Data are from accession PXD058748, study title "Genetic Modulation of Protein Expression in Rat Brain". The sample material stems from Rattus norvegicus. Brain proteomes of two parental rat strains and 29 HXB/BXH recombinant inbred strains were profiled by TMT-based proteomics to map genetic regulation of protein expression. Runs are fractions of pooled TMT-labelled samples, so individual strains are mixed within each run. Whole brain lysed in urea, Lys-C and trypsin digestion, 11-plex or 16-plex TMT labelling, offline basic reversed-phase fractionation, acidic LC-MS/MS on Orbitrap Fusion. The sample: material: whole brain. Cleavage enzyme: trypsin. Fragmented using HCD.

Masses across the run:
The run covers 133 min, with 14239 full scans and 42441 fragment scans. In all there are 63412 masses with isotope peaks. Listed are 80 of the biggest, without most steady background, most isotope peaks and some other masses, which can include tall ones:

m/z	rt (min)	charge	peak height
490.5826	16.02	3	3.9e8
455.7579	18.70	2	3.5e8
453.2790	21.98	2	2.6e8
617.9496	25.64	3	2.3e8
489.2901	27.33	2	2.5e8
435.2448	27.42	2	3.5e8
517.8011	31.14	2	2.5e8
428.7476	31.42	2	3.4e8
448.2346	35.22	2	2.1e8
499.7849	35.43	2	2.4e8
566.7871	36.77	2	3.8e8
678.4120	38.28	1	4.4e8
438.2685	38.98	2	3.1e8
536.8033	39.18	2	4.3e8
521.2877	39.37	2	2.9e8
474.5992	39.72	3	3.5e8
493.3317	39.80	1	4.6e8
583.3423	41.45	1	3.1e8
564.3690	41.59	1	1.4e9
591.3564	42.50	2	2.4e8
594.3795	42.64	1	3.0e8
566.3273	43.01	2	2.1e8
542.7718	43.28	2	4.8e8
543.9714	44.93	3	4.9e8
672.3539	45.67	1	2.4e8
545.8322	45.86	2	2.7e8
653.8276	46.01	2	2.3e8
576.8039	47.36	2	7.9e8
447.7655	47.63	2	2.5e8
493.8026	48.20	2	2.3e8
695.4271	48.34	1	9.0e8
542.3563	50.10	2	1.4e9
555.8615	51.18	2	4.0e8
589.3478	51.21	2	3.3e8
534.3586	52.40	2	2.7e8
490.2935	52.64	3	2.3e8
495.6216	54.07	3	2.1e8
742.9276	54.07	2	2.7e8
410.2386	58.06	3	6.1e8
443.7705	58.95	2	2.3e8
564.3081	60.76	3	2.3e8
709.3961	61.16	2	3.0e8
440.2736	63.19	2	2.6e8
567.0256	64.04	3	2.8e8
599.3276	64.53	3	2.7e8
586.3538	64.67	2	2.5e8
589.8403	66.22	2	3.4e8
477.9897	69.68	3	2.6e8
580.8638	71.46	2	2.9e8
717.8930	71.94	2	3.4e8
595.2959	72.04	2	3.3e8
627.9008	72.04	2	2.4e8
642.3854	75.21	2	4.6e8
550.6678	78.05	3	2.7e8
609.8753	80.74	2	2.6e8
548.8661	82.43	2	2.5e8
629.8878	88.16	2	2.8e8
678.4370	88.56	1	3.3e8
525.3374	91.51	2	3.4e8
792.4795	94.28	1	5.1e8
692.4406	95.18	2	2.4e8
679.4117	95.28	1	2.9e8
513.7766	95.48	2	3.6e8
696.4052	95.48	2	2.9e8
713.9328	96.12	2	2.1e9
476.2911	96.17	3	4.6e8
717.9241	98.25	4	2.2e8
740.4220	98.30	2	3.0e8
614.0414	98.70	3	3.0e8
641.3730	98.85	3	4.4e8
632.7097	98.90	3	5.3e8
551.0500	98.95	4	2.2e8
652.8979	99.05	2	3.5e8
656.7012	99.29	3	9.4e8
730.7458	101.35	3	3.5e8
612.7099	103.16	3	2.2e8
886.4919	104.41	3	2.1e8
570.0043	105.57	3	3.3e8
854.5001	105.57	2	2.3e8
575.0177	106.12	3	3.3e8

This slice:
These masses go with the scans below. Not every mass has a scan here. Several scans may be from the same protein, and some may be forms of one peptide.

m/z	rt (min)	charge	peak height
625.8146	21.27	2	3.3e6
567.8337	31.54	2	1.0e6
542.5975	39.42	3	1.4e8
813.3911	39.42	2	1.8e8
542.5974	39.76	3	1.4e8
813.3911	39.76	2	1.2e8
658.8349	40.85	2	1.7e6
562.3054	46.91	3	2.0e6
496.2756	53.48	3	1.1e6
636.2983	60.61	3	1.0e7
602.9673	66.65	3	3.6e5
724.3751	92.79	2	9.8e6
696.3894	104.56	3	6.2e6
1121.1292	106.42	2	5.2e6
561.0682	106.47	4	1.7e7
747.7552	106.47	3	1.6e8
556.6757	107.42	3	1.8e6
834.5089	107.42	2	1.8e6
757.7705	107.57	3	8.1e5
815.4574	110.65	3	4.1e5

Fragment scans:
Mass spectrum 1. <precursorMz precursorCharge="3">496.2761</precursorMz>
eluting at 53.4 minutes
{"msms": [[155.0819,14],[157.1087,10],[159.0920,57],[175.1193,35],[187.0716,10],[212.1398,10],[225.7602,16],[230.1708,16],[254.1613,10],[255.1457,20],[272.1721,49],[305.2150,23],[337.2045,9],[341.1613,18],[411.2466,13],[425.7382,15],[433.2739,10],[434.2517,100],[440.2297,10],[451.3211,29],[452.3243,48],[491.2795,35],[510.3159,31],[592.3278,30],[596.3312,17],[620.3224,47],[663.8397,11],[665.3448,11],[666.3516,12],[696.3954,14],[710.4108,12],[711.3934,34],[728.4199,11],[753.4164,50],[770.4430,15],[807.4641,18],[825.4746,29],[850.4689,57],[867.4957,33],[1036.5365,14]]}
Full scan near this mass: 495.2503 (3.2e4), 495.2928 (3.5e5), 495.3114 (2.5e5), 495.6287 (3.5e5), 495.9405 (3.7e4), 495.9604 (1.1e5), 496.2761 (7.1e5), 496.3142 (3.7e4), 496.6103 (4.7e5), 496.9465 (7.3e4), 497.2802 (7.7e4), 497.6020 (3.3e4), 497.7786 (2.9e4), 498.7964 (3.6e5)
Peptide: [TMTpro]-EGEPGWVRPR (prob. 99%)
Peak annotations: y1 175.1193; y2 272.1721; y6 770.4430; y7 867.4957; b2 491.2795; b3 620.3224; y1-H2O 157.1087; y2-H2O 254.1613; y2-NH3 255.1457; y3-NH3 411.2466; y4-NH3 510.3159; y5-NH3 696.3954; y6-NH3 753.4164; y7-NH3 850.4689; y7-NH3++ 425.7382; y9-NH3 1036.5365; a3 592.3278; PG internal 155.0819; GE internal 187.0716; PGW internal 341.1613; PGWV internal 440.2297; PGWVR internal 596.3312; imm W 159.0920; intact tag 305.2150

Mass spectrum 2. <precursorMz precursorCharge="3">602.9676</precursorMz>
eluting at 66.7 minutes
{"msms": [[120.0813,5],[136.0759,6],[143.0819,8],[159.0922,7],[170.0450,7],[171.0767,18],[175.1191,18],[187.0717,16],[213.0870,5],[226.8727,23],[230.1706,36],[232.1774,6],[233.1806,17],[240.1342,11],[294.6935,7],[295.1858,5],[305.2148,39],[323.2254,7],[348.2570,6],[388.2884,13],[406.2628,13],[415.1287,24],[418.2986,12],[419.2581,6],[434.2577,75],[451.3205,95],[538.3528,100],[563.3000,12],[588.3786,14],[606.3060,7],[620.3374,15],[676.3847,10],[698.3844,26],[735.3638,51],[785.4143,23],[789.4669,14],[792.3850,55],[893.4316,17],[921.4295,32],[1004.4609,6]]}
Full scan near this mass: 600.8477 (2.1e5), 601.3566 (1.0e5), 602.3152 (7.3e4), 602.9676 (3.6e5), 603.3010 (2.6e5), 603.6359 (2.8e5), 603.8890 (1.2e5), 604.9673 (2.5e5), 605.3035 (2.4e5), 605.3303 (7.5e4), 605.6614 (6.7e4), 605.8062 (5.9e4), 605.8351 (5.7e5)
Peptide: [TMTpro]-EWDGETSC[Carbamidomethyl]SK[TMTpro] (prob. 99%)
Peak annotations: y1 451.3205; y2 538.3528; y3 698.3844; y4 785.4143; b1 434.2577; b2 620.3374; b3 735.3638; b4 792.3850; b5 921.4295; b6-H2O 1004.4609; a1 406.2628; a5 893.4316; GE internal 187.0717; imm W 159.0922; intact tag 305.2148

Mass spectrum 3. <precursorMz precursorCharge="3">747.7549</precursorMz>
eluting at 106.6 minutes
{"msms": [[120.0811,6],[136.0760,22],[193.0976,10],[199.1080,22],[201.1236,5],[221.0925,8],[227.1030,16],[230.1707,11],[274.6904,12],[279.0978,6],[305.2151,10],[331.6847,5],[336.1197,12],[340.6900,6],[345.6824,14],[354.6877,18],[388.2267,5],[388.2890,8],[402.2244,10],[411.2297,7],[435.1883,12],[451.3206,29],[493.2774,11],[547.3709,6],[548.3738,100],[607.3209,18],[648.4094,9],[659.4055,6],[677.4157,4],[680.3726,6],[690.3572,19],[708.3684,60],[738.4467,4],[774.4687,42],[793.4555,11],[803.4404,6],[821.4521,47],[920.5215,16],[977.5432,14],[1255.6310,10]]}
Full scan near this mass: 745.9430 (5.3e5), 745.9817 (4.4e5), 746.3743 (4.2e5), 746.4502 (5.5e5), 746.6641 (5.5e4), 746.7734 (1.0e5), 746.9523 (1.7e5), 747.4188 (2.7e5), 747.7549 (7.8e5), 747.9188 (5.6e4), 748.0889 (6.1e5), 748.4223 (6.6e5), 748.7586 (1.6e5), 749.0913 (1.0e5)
Peptide: [TMTpro]-GMNTLVGYDLVPEPK[TMTpro] (prob. 99%)
Peak annotations: y1 451.3206; y2 548.3738; y2++ 274.6904; y3 677.4157; y4 774.4687; b2 493.2774; b3 607.3209; b4 708.3684; b5 821.4521; b6 920.5215; b7 977.5432; b9 1255.6310; y3-H2O 659.4055; b4-H2O 690.3572; b5-H2O 803.4404; a4 680.3726; a5 793.4555; GY-CO internal 193.0976; PE-CO internal 199.1080; GY internal 221.0925; PE internal 227.1030; YD internal 279.0978; GYD internal 336.1197; VGYD internal 435.1883; imm Y 136.0760; intact tag 305.2151

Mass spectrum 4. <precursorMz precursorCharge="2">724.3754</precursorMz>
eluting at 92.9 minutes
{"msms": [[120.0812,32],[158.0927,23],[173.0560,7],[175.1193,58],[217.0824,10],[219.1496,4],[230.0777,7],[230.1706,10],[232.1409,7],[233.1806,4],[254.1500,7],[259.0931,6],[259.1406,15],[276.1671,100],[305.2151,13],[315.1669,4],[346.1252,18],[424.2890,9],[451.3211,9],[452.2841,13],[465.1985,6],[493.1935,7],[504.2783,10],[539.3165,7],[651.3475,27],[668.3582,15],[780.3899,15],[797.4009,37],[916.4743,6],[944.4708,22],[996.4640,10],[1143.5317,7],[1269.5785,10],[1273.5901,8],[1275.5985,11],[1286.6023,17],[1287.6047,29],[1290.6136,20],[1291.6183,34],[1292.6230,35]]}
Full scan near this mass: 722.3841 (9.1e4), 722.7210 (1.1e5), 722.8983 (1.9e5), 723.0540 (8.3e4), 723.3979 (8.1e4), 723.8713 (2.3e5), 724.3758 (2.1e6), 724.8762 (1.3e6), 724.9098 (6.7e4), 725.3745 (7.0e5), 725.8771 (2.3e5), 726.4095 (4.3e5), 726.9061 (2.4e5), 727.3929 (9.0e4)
Peptide: [TMTpro]-FSEEFVETR (prob. 99%)
Peak annotations: y1 175.1193; y2 276.1671; y4 504.2783; y5 651.3475; y6 780.3899; y8 996.4640; b1 452.2841; b2 539.3165; b3 668.3582; b4 797.4009; b5 944.4708; y1-NH3 158.0927; y2-NH3 259.1406; a1 424.2890; a5 916.4743; SE internal 217.0824; EE internal 259.0931; SEE internal 346.1252; SEEF internal 493.1935; imm F 120.0812; intact tag 305.2151

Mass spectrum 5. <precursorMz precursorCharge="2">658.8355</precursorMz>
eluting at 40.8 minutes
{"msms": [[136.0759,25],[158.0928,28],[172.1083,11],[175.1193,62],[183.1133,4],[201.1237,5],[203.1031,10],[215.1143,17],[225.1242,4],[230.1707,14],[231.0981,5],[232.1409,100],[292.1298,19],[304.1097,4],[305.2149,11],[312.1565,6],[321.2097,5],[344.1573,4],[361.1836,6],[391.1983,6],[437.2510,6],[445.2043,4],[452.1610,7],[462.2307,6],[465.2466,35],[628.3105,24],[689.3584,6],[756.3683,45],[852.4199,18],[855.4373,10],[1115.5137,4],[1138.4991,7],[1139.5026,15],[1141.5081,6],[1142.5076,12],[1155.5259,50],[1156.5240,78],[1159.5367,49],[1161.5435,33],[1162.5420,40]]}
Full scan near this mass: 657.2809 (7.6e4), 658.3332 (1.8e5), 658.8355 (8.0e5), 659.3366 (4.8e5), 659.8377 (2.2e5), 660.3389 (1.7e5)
Peptide: [TMTpro]-C[Carbamidomethyl]YQVTEGR (prob. 99%)
Peak annotations: y1 175.1193; y2 232.1409; y3 361.1836; y4 462.2307; y6 689.3584; y7 852.4199; b1 465.2466; b2 628.3105; b3 756.3683; b4 855.4373; y1-NH3 158.0928; y2-NH3 215.1143; y3-NH3 344.1573; y4-NH3 445.2043; a1 437.2510; VT-H2O internal 183.1133; VT internal 201.1237; TE-CO internal 203.1031; TE internal 231.0981; YQ internal 292.1298; YQV internal 391.1983; imm Y 136.0759; intact tag 305.2149

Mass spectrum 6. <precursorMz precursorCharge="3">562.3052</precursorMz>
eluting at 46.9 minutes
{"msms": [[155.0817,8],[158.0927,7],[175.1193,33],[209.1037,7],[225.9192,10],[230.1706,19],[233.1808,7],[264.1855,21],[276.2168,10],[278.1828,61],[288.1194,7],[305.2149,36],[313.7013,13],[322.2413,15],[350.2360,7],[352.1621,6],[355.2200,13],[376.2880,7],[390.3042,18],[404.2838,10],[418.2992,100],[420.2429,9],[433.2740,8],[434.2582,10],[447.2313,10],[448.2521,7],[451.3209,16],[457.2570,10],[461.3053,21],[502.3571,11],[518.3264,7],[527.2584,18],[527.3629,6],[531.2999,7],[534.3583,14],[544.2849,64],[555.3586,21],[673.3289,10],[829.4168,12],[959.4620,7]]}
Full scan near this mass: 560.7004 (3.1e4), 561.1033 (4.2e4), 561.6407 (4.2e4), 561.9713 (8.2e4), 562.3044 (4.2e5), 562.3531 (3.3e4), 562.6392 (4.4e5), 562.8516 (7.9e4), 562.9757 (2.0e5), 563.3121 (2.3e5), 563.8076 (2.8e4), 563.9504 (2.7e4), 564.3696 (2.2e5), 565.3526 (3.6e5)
Peptide: [TMTpro]-LHATEGVEPGSQR (prob. 99%)
Peak annotations: y1 175.1193; y4 447.2313; y5 544.2849; y6 673.3289; y8 829.4168; b1 418.2992; b2 555.3586; b2++ 278.1828; b3++ 313.7013; b6++ 457.2570; y1-NH3 158.0927; y5-NH3 527.2584; b4-H2O++ 355.2200; b6-H2O++ 448.2521; a1 390.3042; a2 527.3629; PG internal 155.0817; HA internal 209.1037; TEG internal 288.1194; intact tag 305.2149

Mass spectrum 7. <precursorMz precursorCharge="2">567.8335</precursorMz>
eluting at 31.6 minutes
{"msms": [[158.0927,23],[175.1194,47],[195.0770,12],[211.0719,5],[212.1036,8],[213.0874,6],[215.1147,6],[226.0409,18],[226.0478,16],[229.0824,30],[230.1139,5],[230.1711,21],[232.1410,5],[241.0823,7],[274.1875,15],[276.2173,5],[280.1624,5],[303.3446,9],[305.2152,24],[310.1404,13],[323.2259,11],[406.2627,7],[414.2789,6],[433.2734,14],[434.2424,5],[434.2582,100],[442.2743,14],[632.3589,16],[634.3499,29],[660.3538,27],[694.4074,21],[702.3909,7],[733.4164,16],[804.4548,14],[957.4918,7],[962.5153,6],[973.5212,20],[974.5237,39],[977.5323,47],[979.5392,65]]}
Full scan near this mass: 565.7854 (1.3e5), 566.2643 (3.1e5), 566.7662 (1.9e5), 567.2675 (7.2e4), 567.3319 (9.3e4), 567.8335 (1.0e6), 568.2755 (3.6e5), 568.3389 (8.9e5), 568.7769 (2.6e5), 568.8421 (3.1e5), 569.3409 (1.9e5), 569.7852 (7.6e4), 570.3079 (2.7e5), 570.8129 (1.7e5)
Peptide: [TMTpro]-QGSGVAVGR (prob. 99%)
Peak annotations: y1 175.1194; y2 232.1410; y8 702.3909; b1 433.2734; b4 634.3499; b5 733.4164; b6 804.4548; y1-NH3 158.0927; y2-NH3 215.1147; intact tag 305.2152

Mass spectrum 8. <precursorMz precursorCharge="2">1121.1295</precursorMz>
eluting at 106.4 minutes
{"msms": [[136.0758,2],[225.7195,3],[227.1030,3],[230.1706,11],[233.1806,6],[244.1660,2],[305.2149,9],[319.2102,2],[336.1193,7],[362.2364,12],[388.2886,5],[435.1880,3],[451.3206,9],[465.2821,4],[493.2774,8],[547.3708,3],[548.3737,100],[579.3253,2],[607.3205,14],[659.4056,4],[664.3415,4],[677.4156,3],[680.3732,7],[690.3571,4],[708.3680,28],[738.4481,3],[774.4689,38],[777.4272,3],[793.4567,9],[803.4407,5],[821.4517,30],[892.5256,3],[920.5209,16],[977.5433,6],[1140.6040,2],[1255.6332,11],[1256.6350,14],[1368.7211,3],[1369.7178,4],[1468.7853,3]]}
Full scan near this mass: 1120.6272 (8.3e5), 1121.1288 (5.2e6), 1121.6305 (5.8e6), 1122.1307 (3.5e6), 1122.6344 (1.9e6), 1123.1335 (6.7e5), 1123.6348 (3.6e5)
The same neutral mass as scan 3, at another charge and at about the same time. Shared peaks include that scan's b5, b6, b7, b9, y1, y2, y3 and y4.
Peptide: [TMTpro]-GMNTLVGYDLVPEPK[TMTpro] (prob. 99%)
Peak annotations: y1 451.3206; y2 548.3737; y3 677.4156; y4 774.4689; b1 362.2364; b2 493.2774; b3 607.3205; b4 708.3680; b5 821.4517; b6 920.5209; b7 977.5433; b8 1140.6040; b9 1255.6332; b10 1368.7211; y3-H2O 659.4056; b4-H2O 690.3571; b5-H2O 803.4407; a2 465.2821; a3 579.3253; a4 680.3732; a5 793.4567; a6 892.5256; PE internal 227.1030; GYD internal 336.1193; VGYD internal 435.1880; imm Y 136.0758; intact tag 305.2149; b9 13C 1256.6350; b10 13C 1369.7178

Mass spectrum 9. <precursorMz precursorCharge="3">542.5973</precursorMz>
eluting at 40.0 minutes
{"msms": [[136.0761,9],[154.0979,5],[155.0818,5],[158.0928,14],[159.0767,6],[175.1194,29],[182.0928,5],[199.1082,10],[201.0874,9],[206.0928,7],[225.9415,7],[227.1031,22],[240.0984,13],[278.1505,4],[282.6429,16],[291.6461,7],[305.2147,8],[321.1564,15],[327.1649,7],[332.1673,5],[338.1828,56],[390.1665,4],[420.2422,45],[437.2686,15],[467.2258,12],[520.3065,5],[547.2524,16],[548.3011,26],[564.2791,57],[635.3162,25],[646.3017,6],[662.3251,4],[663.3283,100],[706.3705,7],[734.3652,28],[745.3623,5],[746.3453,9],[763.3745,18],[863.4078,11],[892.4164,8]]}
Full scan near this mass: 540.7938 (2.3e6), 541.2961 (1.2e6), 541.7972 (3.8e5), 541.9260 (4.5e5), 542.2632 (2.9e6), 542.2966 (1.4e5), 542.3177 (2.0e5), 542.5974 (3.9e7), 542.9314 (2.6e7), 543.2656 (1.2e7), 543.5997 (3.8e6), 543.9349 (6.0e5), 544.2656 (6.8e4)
Peptide: [TMTpro]-DQDAEQAPEYR (prob. 99%)
Peak annotations: y1 175.1194; y2 338.1828; y3 467.2258; y4 564.2791; y4++ 282.6429; y5 635.3162; y6 763.3745; y7 892.4164; b1 420.2422; b2 548.3011; b3 663.3283; b4 734.3652; b5 863.4078; y1-NH3 158.0928; y2-NH3 321.1564; y4-NH3 547.2524; y6-H2O 745.3623; y6-NH3 746.3453; b3-NH3 646.3017; a2 520.3065; a4 706.3705; PE-CO internal 199.1082; AE internal 201.0874; PE internal 227.1031; PEY internal 390.1665; imm Y 136.0761; intact tag 305.2147

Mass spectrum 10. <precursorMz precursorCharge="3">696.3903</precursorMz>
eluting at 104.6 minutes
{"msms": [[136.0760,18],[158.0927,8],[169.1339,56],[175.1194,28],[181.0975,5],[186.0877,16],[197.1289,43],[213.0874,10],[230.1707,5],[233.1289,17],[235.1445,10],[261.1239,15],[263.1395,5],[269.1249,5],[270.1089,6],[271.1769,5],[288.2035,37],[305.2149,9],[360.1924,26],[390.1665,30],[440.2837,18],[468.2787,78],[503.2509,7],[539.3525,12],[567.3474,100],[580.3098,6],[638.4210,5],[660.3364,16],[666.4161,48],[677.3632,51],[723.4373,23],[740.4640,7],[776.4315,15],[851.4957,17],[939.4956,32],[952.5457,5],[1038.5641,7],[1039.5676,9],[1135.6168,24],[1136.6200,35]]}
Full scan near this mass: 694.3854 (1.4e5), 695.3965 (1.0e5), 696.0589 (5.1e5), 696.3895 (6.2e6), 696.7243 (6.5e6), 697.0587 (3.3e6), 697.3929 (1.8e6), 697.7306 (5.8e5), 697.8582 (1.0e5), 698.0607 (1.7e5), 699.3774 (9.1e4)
Peptide: [TMTpro]-YVVGQTPVYVPYEIR (prob. 99%)
Peak annotations: y1 175.1194; y2 288.2035; y4 580.3098; y5 677.3632; y6 776.4315; y7 939.4956; y8 1038.5641; y9 1135.6168; b1 468.2787; b2 567.3474; b3 666.4161; b4 723.4373; b5 851.4957; b6 952.5457; y1-NH3 158.0927; y2-NH3 271.1769; y5-NH3 660.3364; a1 440.2837; a2 539.3525; a3 638.4210; PV-CO internal 169.1339; GQ internal 186.0877; PV internal 197.1289; PY-CO internal 233.1289; VY-CO internal 235.1445; PY internal 261.1239; VY internal 263.1395; PVY internal 360.1924; PYE internal 390.1665; PYEI internal 503.2509; imm Y 136.0760; intact tag 305.2149; y8 13C 1039.5676

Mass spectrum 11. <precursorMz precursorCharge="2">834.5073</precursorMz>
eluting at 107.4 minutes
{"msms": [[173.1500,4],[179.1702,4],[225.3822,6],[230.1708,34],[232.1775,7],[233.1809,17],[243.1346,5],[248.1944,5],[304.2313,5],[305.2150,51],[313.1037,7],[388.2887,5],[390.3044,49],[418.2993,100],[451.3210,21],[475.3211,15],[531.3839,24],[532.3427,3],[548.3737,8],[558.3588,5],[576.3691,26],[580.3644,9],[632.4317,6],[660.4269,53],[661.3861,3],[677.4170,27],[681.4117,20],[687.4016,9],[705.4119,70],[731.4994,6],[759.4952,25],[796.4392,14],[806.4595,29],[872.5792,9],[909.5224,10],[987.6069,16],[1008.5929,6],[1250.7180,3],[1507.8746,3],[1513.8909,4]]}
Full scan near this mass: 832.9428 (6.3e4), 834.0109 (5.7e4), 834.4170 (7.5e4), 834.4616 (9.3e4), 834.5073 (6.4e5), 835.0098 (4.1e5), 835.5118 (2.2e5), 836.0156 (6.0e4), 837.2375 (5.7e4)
Peptide: [TMTpro]-LLEVLDTEK[TMTpro] (prob. 99%)
Peak annotations: y1 451.3210; y2 580.3644; y3 681.4117; y4 796.4392; y5 909.5224; y6 1008.5929; y8 1250.7180; b1 418.2993; b2 531.3839; b3 660.4269; b4 759.4952; b5 872.5792; b6 987.6069; a1 390.3044; a3 632.4317; a4 731.4994; LE internal 243.1346; intact tag 305.2150

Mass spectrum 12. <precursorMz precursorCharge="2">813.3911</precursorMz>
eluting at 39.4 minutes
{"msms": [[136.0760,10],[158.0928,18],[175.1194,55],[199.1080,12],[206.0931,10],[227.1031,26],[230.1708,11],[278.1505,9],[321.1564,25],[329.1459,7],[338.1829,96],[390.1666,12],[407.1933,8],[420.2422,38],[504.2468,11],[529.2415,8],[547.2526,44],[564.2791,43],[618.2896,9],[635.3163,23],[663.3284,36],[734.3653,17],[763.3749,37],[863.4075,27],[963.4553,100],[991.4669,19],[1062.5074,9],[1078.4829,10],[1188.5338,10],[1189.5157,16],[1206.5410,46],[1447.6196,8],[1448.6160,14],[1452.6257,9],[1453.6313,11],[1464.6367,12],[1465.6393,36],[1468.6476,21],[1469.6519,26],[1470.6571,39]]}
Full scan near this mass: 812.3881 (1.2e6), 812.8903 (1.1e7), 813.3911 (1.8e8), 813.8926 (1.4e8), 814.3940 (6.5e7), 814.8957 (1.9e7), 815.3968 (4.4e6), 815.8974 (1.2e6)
Same neutral mass as scan 9, in a different charge state. The peaks in common include that scan's b3, b4, b5, y1, y2, y4, y5 and y6.
Peptide: [TMTpro]-DQDAEQAPEYR (prob. 99%)
Peak annotations: y1 175.1194; y2 338.1829; y4 564.2791; y5 635.3163; y6 763.3749; y8 963.4553; y9 1078.4829; y10 1206.5410; b1 420.2422; b3 663.3284; b4 734.3653; b5 863.4075; b6 991.4669; b7 1062.5074; y1-NH3 158.0928; y2-NH3 321.1564; y4-NH3 547.2526; y5-NH3 618.2896; y10-H2O 1188.5338; y10-NH3 1189.5157; PE-CO internal 199.1080; PE internal 227.1031; AEQ internal 329.1459; PEY internal 390.1666; imm Y 136.0760

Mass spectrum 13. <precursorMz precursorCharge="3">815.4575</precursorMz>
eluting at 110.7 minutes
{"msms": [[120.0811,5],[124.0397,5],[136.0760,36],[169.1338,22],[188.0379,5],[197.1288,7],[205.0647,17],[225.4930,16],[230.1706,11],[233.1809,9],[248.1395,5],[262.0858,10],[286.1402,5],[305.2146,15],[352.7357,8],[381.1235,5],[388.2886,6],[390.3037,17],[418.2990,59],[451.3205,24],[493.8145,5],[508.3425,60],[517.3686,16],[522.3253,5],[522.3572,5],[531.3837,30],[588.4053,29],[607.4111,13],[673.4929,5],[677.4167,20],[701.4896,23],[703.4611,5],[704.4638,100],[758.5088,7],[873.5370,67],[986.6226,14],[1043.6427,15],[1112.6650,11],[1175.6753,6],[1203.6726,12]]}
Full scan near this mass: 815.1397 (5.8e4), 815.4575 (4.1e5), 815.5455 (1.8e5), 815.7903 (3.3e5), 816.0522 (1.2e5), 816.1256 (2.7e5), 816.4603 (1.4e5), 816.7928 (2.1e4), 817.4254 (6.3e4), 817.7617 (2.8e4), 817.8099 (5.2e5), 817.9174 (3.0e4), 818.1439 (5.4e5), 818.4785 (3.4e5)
Peptide: [TMTpro]-ILGLGDLGC[Carbamidomethyl]YGM[Oxidation]GIPVGK[TMTpro] (prob. 99%)
Peak annotations: y1 451.3205; y2 508.3425; y3 607.4111; y4 704.4638; y4++ 352.7357; b1 418.2990; b2 531.3837; b3 588.4053; b4 701.4896; b5 758.5088; b6 873.5370; b7 986.6226; b8 1043.6427; b9 1203.6726; a1 390.3037; a4 673.4929; a9 1175.6753; PV-CO internal 169.1338; PV internal 197.1288; GM[Oxidation] internal 205.0647; GM[Oxidation]G internal 262.0858; LGD internal 286.1402; GC[Carbamidomethyl]Y internal 381.1235; imm Y 136.0760; intact tag 305.2146

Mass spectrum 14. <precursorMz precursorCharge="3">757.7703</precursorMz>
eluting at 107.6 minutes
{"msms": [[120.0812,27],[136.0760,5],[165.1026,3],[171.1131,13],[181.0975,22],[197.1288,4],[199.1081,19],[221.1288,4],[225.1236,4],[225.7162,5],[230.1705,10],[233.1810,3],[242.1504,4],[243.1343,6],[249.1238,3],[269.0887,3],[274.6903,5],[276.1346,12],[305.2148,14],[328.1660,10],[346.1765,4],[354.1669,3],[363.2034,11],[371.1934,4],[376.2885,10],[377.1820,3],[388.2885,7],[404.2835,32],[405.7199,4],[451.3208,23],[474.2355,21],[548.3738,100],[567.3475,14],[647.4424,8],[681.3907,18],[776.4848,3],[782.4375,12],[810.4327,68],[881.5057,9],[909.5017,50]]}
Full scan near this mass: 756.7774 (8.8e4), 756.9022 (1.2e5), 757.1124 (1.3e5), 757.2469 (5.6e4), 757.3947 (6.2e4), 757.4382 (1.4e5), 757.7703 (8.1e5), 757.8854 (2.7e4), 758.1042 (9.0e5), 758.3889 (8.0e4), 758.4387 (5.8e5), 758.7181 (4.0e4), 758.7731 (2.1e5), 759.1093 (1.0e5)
Peptide: [TMTpro]-VYNEVPTFQLEVPK[TMTpro] (prob. 99%)
Peak annotations: y1 451.3208; y2 548.3738; y2++ 274.6903; y3 647.4424; y4 776.4848; b1 404.2835; b2 567.3475; b3 681.3907; b4 810.4327; b5 909.5017; a1 376.2885; a4 782.4375; a5 881.5057; PT-CO internal 171.1131; PT-H2O internal 181.0975; VP internal 197.1288; PT internal 199.1081; TF-CO internal 221.1288; LE-H2O internal 225.1236; QL internal 242.1504; LE internal 243.1343; TF internal 249.1238; FQ internal 276.1346; PTF-H2O internal 328.1660; PTF internal 346.1765; QLE internal 371.1934; TFQ internal 377.1820; PTFQ internal 474.2355; imm F 120.0812; imm Y 136.0760; intact tag 305.2148

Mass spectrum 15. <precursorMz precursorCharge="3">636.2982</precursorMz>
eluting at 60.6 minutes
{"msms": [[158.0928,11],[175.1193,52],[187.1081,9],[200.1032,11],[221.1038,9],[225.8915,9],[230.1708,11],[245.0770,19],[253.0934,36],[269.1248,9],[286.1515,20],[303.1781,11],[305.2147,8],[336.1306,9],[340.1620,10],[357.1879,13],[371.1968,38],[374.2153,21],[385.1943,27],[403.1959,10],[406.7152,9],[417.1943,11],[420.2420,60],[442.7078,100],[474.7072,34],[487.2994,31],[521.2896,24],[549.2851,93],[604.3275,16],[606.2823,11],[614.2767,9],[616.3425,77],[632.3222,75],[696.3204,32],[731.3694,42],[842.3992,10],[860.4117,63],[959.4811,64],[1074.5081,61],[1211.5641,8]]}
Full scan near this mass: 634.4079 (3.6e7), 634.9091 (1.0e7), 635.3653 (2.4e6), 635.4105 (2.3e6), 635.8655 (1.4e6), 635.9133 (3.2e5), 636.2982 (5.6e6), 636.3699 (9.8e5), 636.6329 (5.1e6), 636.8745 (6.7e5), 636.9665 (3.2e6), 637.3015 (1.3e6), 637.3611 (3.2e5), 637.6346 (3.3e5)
Peptide: [TMTpro]-DEM[Oxidation]HDVEDELAQR (prob. 99%)
Peak annotations: y1 175.1193; y2 303.1781; y3 374.2153; y4 487.2994; y5 616.3425; y6 731.3694; y7 860.4117; y8 959.4811; y9 1074.5081; y10 1211.5641; y10++ 606.2823; b1 420.2420; b2 549.2851; b3 696.3204; b4++ 417.1943; b5++ 474.7072; y1-NH3 158.0928; y2-NH3 286.1515; y3-NH3 357.1879; y7-H2O 842.3992; b3-CH4SO 632.3222; a2 521.2896; AQ internal 200.1032; ED internal 245.0770; HD internal 253.0934; intact tag 305.2147

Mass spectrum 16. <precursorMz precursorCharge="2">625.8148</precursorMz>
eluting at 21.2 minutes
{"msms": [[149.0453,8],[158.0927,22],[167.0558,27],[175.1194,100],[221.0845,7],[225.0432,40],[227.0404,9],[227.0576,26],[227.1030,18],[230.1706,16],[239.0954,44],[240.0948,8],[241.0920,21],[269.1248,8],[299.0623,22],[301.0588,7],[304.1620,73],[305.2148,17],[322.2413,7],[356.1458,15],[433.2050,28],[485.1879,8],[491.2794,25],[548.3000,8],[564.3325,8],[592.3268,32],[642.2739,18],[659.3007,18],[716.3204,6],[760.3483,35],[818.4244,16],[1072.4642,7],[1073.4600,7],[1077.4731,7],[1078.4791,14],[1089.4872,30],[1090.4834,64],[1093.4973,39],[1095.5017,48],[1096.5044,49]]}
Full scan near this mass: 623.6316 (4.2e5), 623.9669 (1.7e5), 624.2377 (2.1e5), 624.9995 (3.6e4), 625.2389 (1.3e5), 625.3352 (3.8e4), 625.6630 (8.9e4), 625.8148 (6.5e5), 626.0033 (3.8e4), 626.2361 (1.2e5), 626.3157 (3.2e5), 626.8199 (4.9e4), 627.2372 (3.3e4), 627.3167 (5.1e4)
Peptide: [TMTpro]-GETPEEER (prob. 99%)
Peak annotations: y1 175.1194; y2 304.1620; y3 433.2050; y5 659.3007; y6 760.3483; b2 491.2794; b3 592.3268; b5 818.4244; y1-NH3 158.0927; y5-NH3 642.2739; a3 564.3325; PEE internal 356.1458; PEEE internal 485.1879; intact tag 305.2148

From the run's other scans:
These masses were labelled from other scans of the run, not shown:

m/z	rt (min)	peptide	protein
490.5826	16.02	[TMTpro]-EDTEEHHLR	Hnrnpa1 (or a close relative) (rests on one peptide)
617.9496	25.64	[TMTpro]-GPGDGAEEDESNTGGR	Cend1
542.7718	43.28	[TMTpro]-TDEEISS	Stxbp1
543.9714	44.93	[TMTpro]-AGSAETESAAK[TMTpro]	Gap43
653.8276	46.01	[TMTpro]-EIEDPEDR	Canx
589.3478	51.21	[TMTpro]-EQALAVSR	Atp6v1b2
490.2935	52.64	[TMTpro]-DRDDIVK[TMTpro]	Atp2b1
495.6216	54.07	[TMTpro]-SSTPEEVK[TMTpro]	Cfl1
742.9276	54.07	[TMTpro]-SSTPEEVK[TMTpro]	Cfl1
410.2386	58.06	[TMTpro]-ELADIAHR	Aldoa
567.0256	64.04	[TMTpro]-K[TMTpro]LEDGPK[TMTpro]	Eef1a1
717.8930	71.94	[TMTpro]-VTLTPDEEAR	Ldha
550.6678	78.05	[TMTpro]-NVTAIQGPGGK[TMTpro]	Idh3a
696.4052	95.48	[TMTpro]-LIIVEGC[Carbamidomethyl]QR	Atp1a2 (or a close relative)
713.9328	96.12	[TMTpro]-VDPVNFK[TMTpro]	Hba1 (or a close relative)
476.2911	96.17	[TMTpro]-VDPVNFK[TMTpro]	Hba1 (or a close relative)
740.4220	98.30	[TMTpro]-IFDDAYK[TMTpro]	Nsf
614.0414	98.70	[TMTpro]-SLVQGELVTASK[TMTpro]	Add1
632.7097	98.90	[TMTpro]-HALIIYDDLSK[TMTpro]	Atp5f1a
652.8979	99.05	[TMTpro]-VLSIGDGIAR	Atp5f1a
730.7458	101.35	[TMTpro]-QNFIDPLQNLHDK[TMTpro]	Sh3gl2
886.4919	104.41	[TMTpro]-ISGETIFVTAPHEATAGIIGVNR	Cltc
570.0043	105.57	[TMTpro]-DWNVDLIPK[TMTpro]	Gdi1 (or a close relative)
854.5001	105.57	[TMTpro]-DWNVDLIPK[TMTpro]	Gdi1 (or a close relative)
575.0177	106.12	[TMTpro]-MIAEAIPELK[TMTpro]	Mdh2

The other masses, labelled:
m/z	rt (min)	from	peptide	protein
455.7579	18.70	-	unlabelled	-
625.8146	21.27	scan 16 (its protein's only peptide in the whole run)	[TMTpro]-GETPEEER	Atpsckmt (rests on one peptide)
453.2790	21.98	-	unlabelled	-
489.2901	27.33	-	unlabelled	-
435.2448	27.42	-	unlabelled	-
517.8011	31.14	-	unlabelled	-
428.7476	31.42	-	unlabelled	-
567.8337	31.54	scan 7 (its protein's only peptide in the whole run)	[TMTpro]-QGSGVAVGR	RCG57798, isoform CRA_a (A6JHL9) (rests on one peptide)
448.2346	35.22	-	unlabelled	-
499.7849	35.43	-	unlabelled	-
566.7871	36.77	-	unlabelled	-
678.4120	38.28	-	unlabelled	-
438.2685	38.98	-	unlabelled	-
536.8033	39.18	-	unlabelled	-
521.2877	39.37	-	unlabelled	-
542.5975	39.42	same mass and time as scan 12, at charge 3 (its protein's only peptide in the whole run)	[TMTpro]-DQDAEQAPEYR	Mog (rests on one peptide)
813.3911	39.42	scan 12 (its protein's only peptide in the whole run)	[TMTpro]-DQDAEQAPEYR	Mog (rests on one peptide)
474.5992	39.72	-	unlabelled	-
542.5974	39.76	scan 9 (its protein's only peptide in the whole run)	[TMTpro]-DQDAEQAPEYR	Mog (rests on one peptide)
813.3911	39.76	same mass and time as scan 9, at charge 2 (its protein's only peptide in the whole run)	[TMTpro]-DQDAEQAPEYR	Mog (rests on one peptide)
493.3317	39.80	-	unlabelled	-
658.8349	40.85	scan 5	[TMTpro]-C[Carbamidomethyl]YQVTEGR	Me3
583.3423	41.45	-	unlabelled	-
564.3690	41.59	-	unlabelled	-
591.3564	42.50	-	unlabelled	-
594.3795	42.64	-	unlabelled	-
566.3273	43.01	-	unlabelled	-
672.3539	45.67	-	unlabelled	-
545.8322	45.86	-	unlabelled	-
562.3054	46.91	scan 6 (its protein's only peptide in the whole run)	[TMTpro]-LHATEGVEPGSQR	Ubtd2 (rests on one peptide)
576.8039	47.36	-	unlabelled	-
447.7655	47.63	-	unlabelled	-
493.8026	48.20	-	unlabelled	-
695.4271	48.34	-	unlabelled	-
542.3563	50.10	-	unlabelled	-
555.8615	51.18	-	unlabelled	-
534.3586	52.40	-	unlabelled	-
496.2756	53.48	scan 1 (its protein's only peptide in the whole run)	[TMTpro]-EGEPGWVRPR	B3gat3 (rests on one peptide)
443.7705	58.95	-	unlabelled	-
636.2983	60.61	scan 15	[TMTpro]-DEM[Oxidation]HDVEDELAQR	Add3
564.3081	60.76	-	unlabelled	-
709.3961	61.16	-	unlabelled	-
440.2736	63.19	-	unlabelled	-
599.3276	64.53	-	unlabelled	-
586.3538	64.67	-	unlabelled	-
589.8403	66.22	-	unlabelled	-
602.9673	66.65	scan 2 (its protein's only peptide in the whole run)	[TMTpro]-EWDGETSC[Carbamidomethyl]SK[TMTpro]	Aven (rests on one peptide)
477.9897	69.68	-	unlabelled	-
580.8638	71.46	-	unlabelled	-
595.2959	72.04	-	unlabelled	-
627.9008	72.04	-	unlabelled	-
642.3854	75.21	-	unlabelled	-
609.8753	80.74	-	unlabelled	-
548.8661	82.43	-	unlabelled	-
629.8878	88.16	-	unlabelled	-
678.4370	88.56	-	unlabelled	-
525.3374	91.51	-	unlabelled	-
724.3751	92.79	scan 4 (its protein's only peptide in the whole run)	[TMTpro]-FSEEFVETR	Snx30 (rests on one peptide)
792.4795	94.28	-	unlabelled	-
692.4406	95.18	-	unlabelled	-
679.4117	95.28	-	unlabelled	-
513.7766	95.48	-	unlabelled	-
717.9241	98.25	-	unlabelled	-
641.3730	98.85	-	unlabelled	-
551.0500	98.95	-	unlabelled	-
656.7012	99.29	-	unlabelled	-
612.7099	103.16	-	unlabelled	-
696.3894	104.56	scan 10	[TMTpro]-YVVGQTPVYVPYEIR	Nfasc
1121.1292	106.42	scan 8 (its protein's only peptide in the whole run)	[TMTpro]-GMNTLVGYDLVPEPK[TMTpro]	Cox5a (rests on one peptide)
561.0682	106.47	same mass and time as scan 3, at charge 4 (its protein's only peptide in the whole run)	[TMTpro]-GMNTLVGYDLVPEPK[TMTpro]	Cox5a (rests on one peptide)
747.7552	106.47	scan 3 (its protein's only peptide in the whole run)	[TMTpro]-GMNTLVGYDLVPEPK[TMTpro]	Cox5a (rests on one peptide)
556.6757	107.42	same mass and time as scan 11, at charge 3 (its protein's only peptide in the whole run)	[TMTpro]-LLEVLDTEK[TMTpro]	Ccdc91 (rests on one peptide)
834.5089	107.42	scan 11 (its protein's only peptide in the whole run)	[TMTpro]-LLEVLDTEK[TMTpro]	Ccdc91 (rests on one peptide)
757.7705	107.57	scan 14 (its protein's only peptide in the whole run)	[TMTpro]-VYNEVPTFQLEVPK[TMTpro]	Dnajc13 (rests on one peptide)
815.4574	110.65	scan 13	[TMTpro]-ILGLGDLGC[Carbamidomethyl]YGM[Oxidation]GIPVGK[TMTpro]	Me3

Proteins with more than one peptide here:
- Scans 5 and 13: 2 peptides of Malic enzyme (Me3, A0A0G2K4C6). These scans cover residues 245-262 and 509-516 of its 658 residues.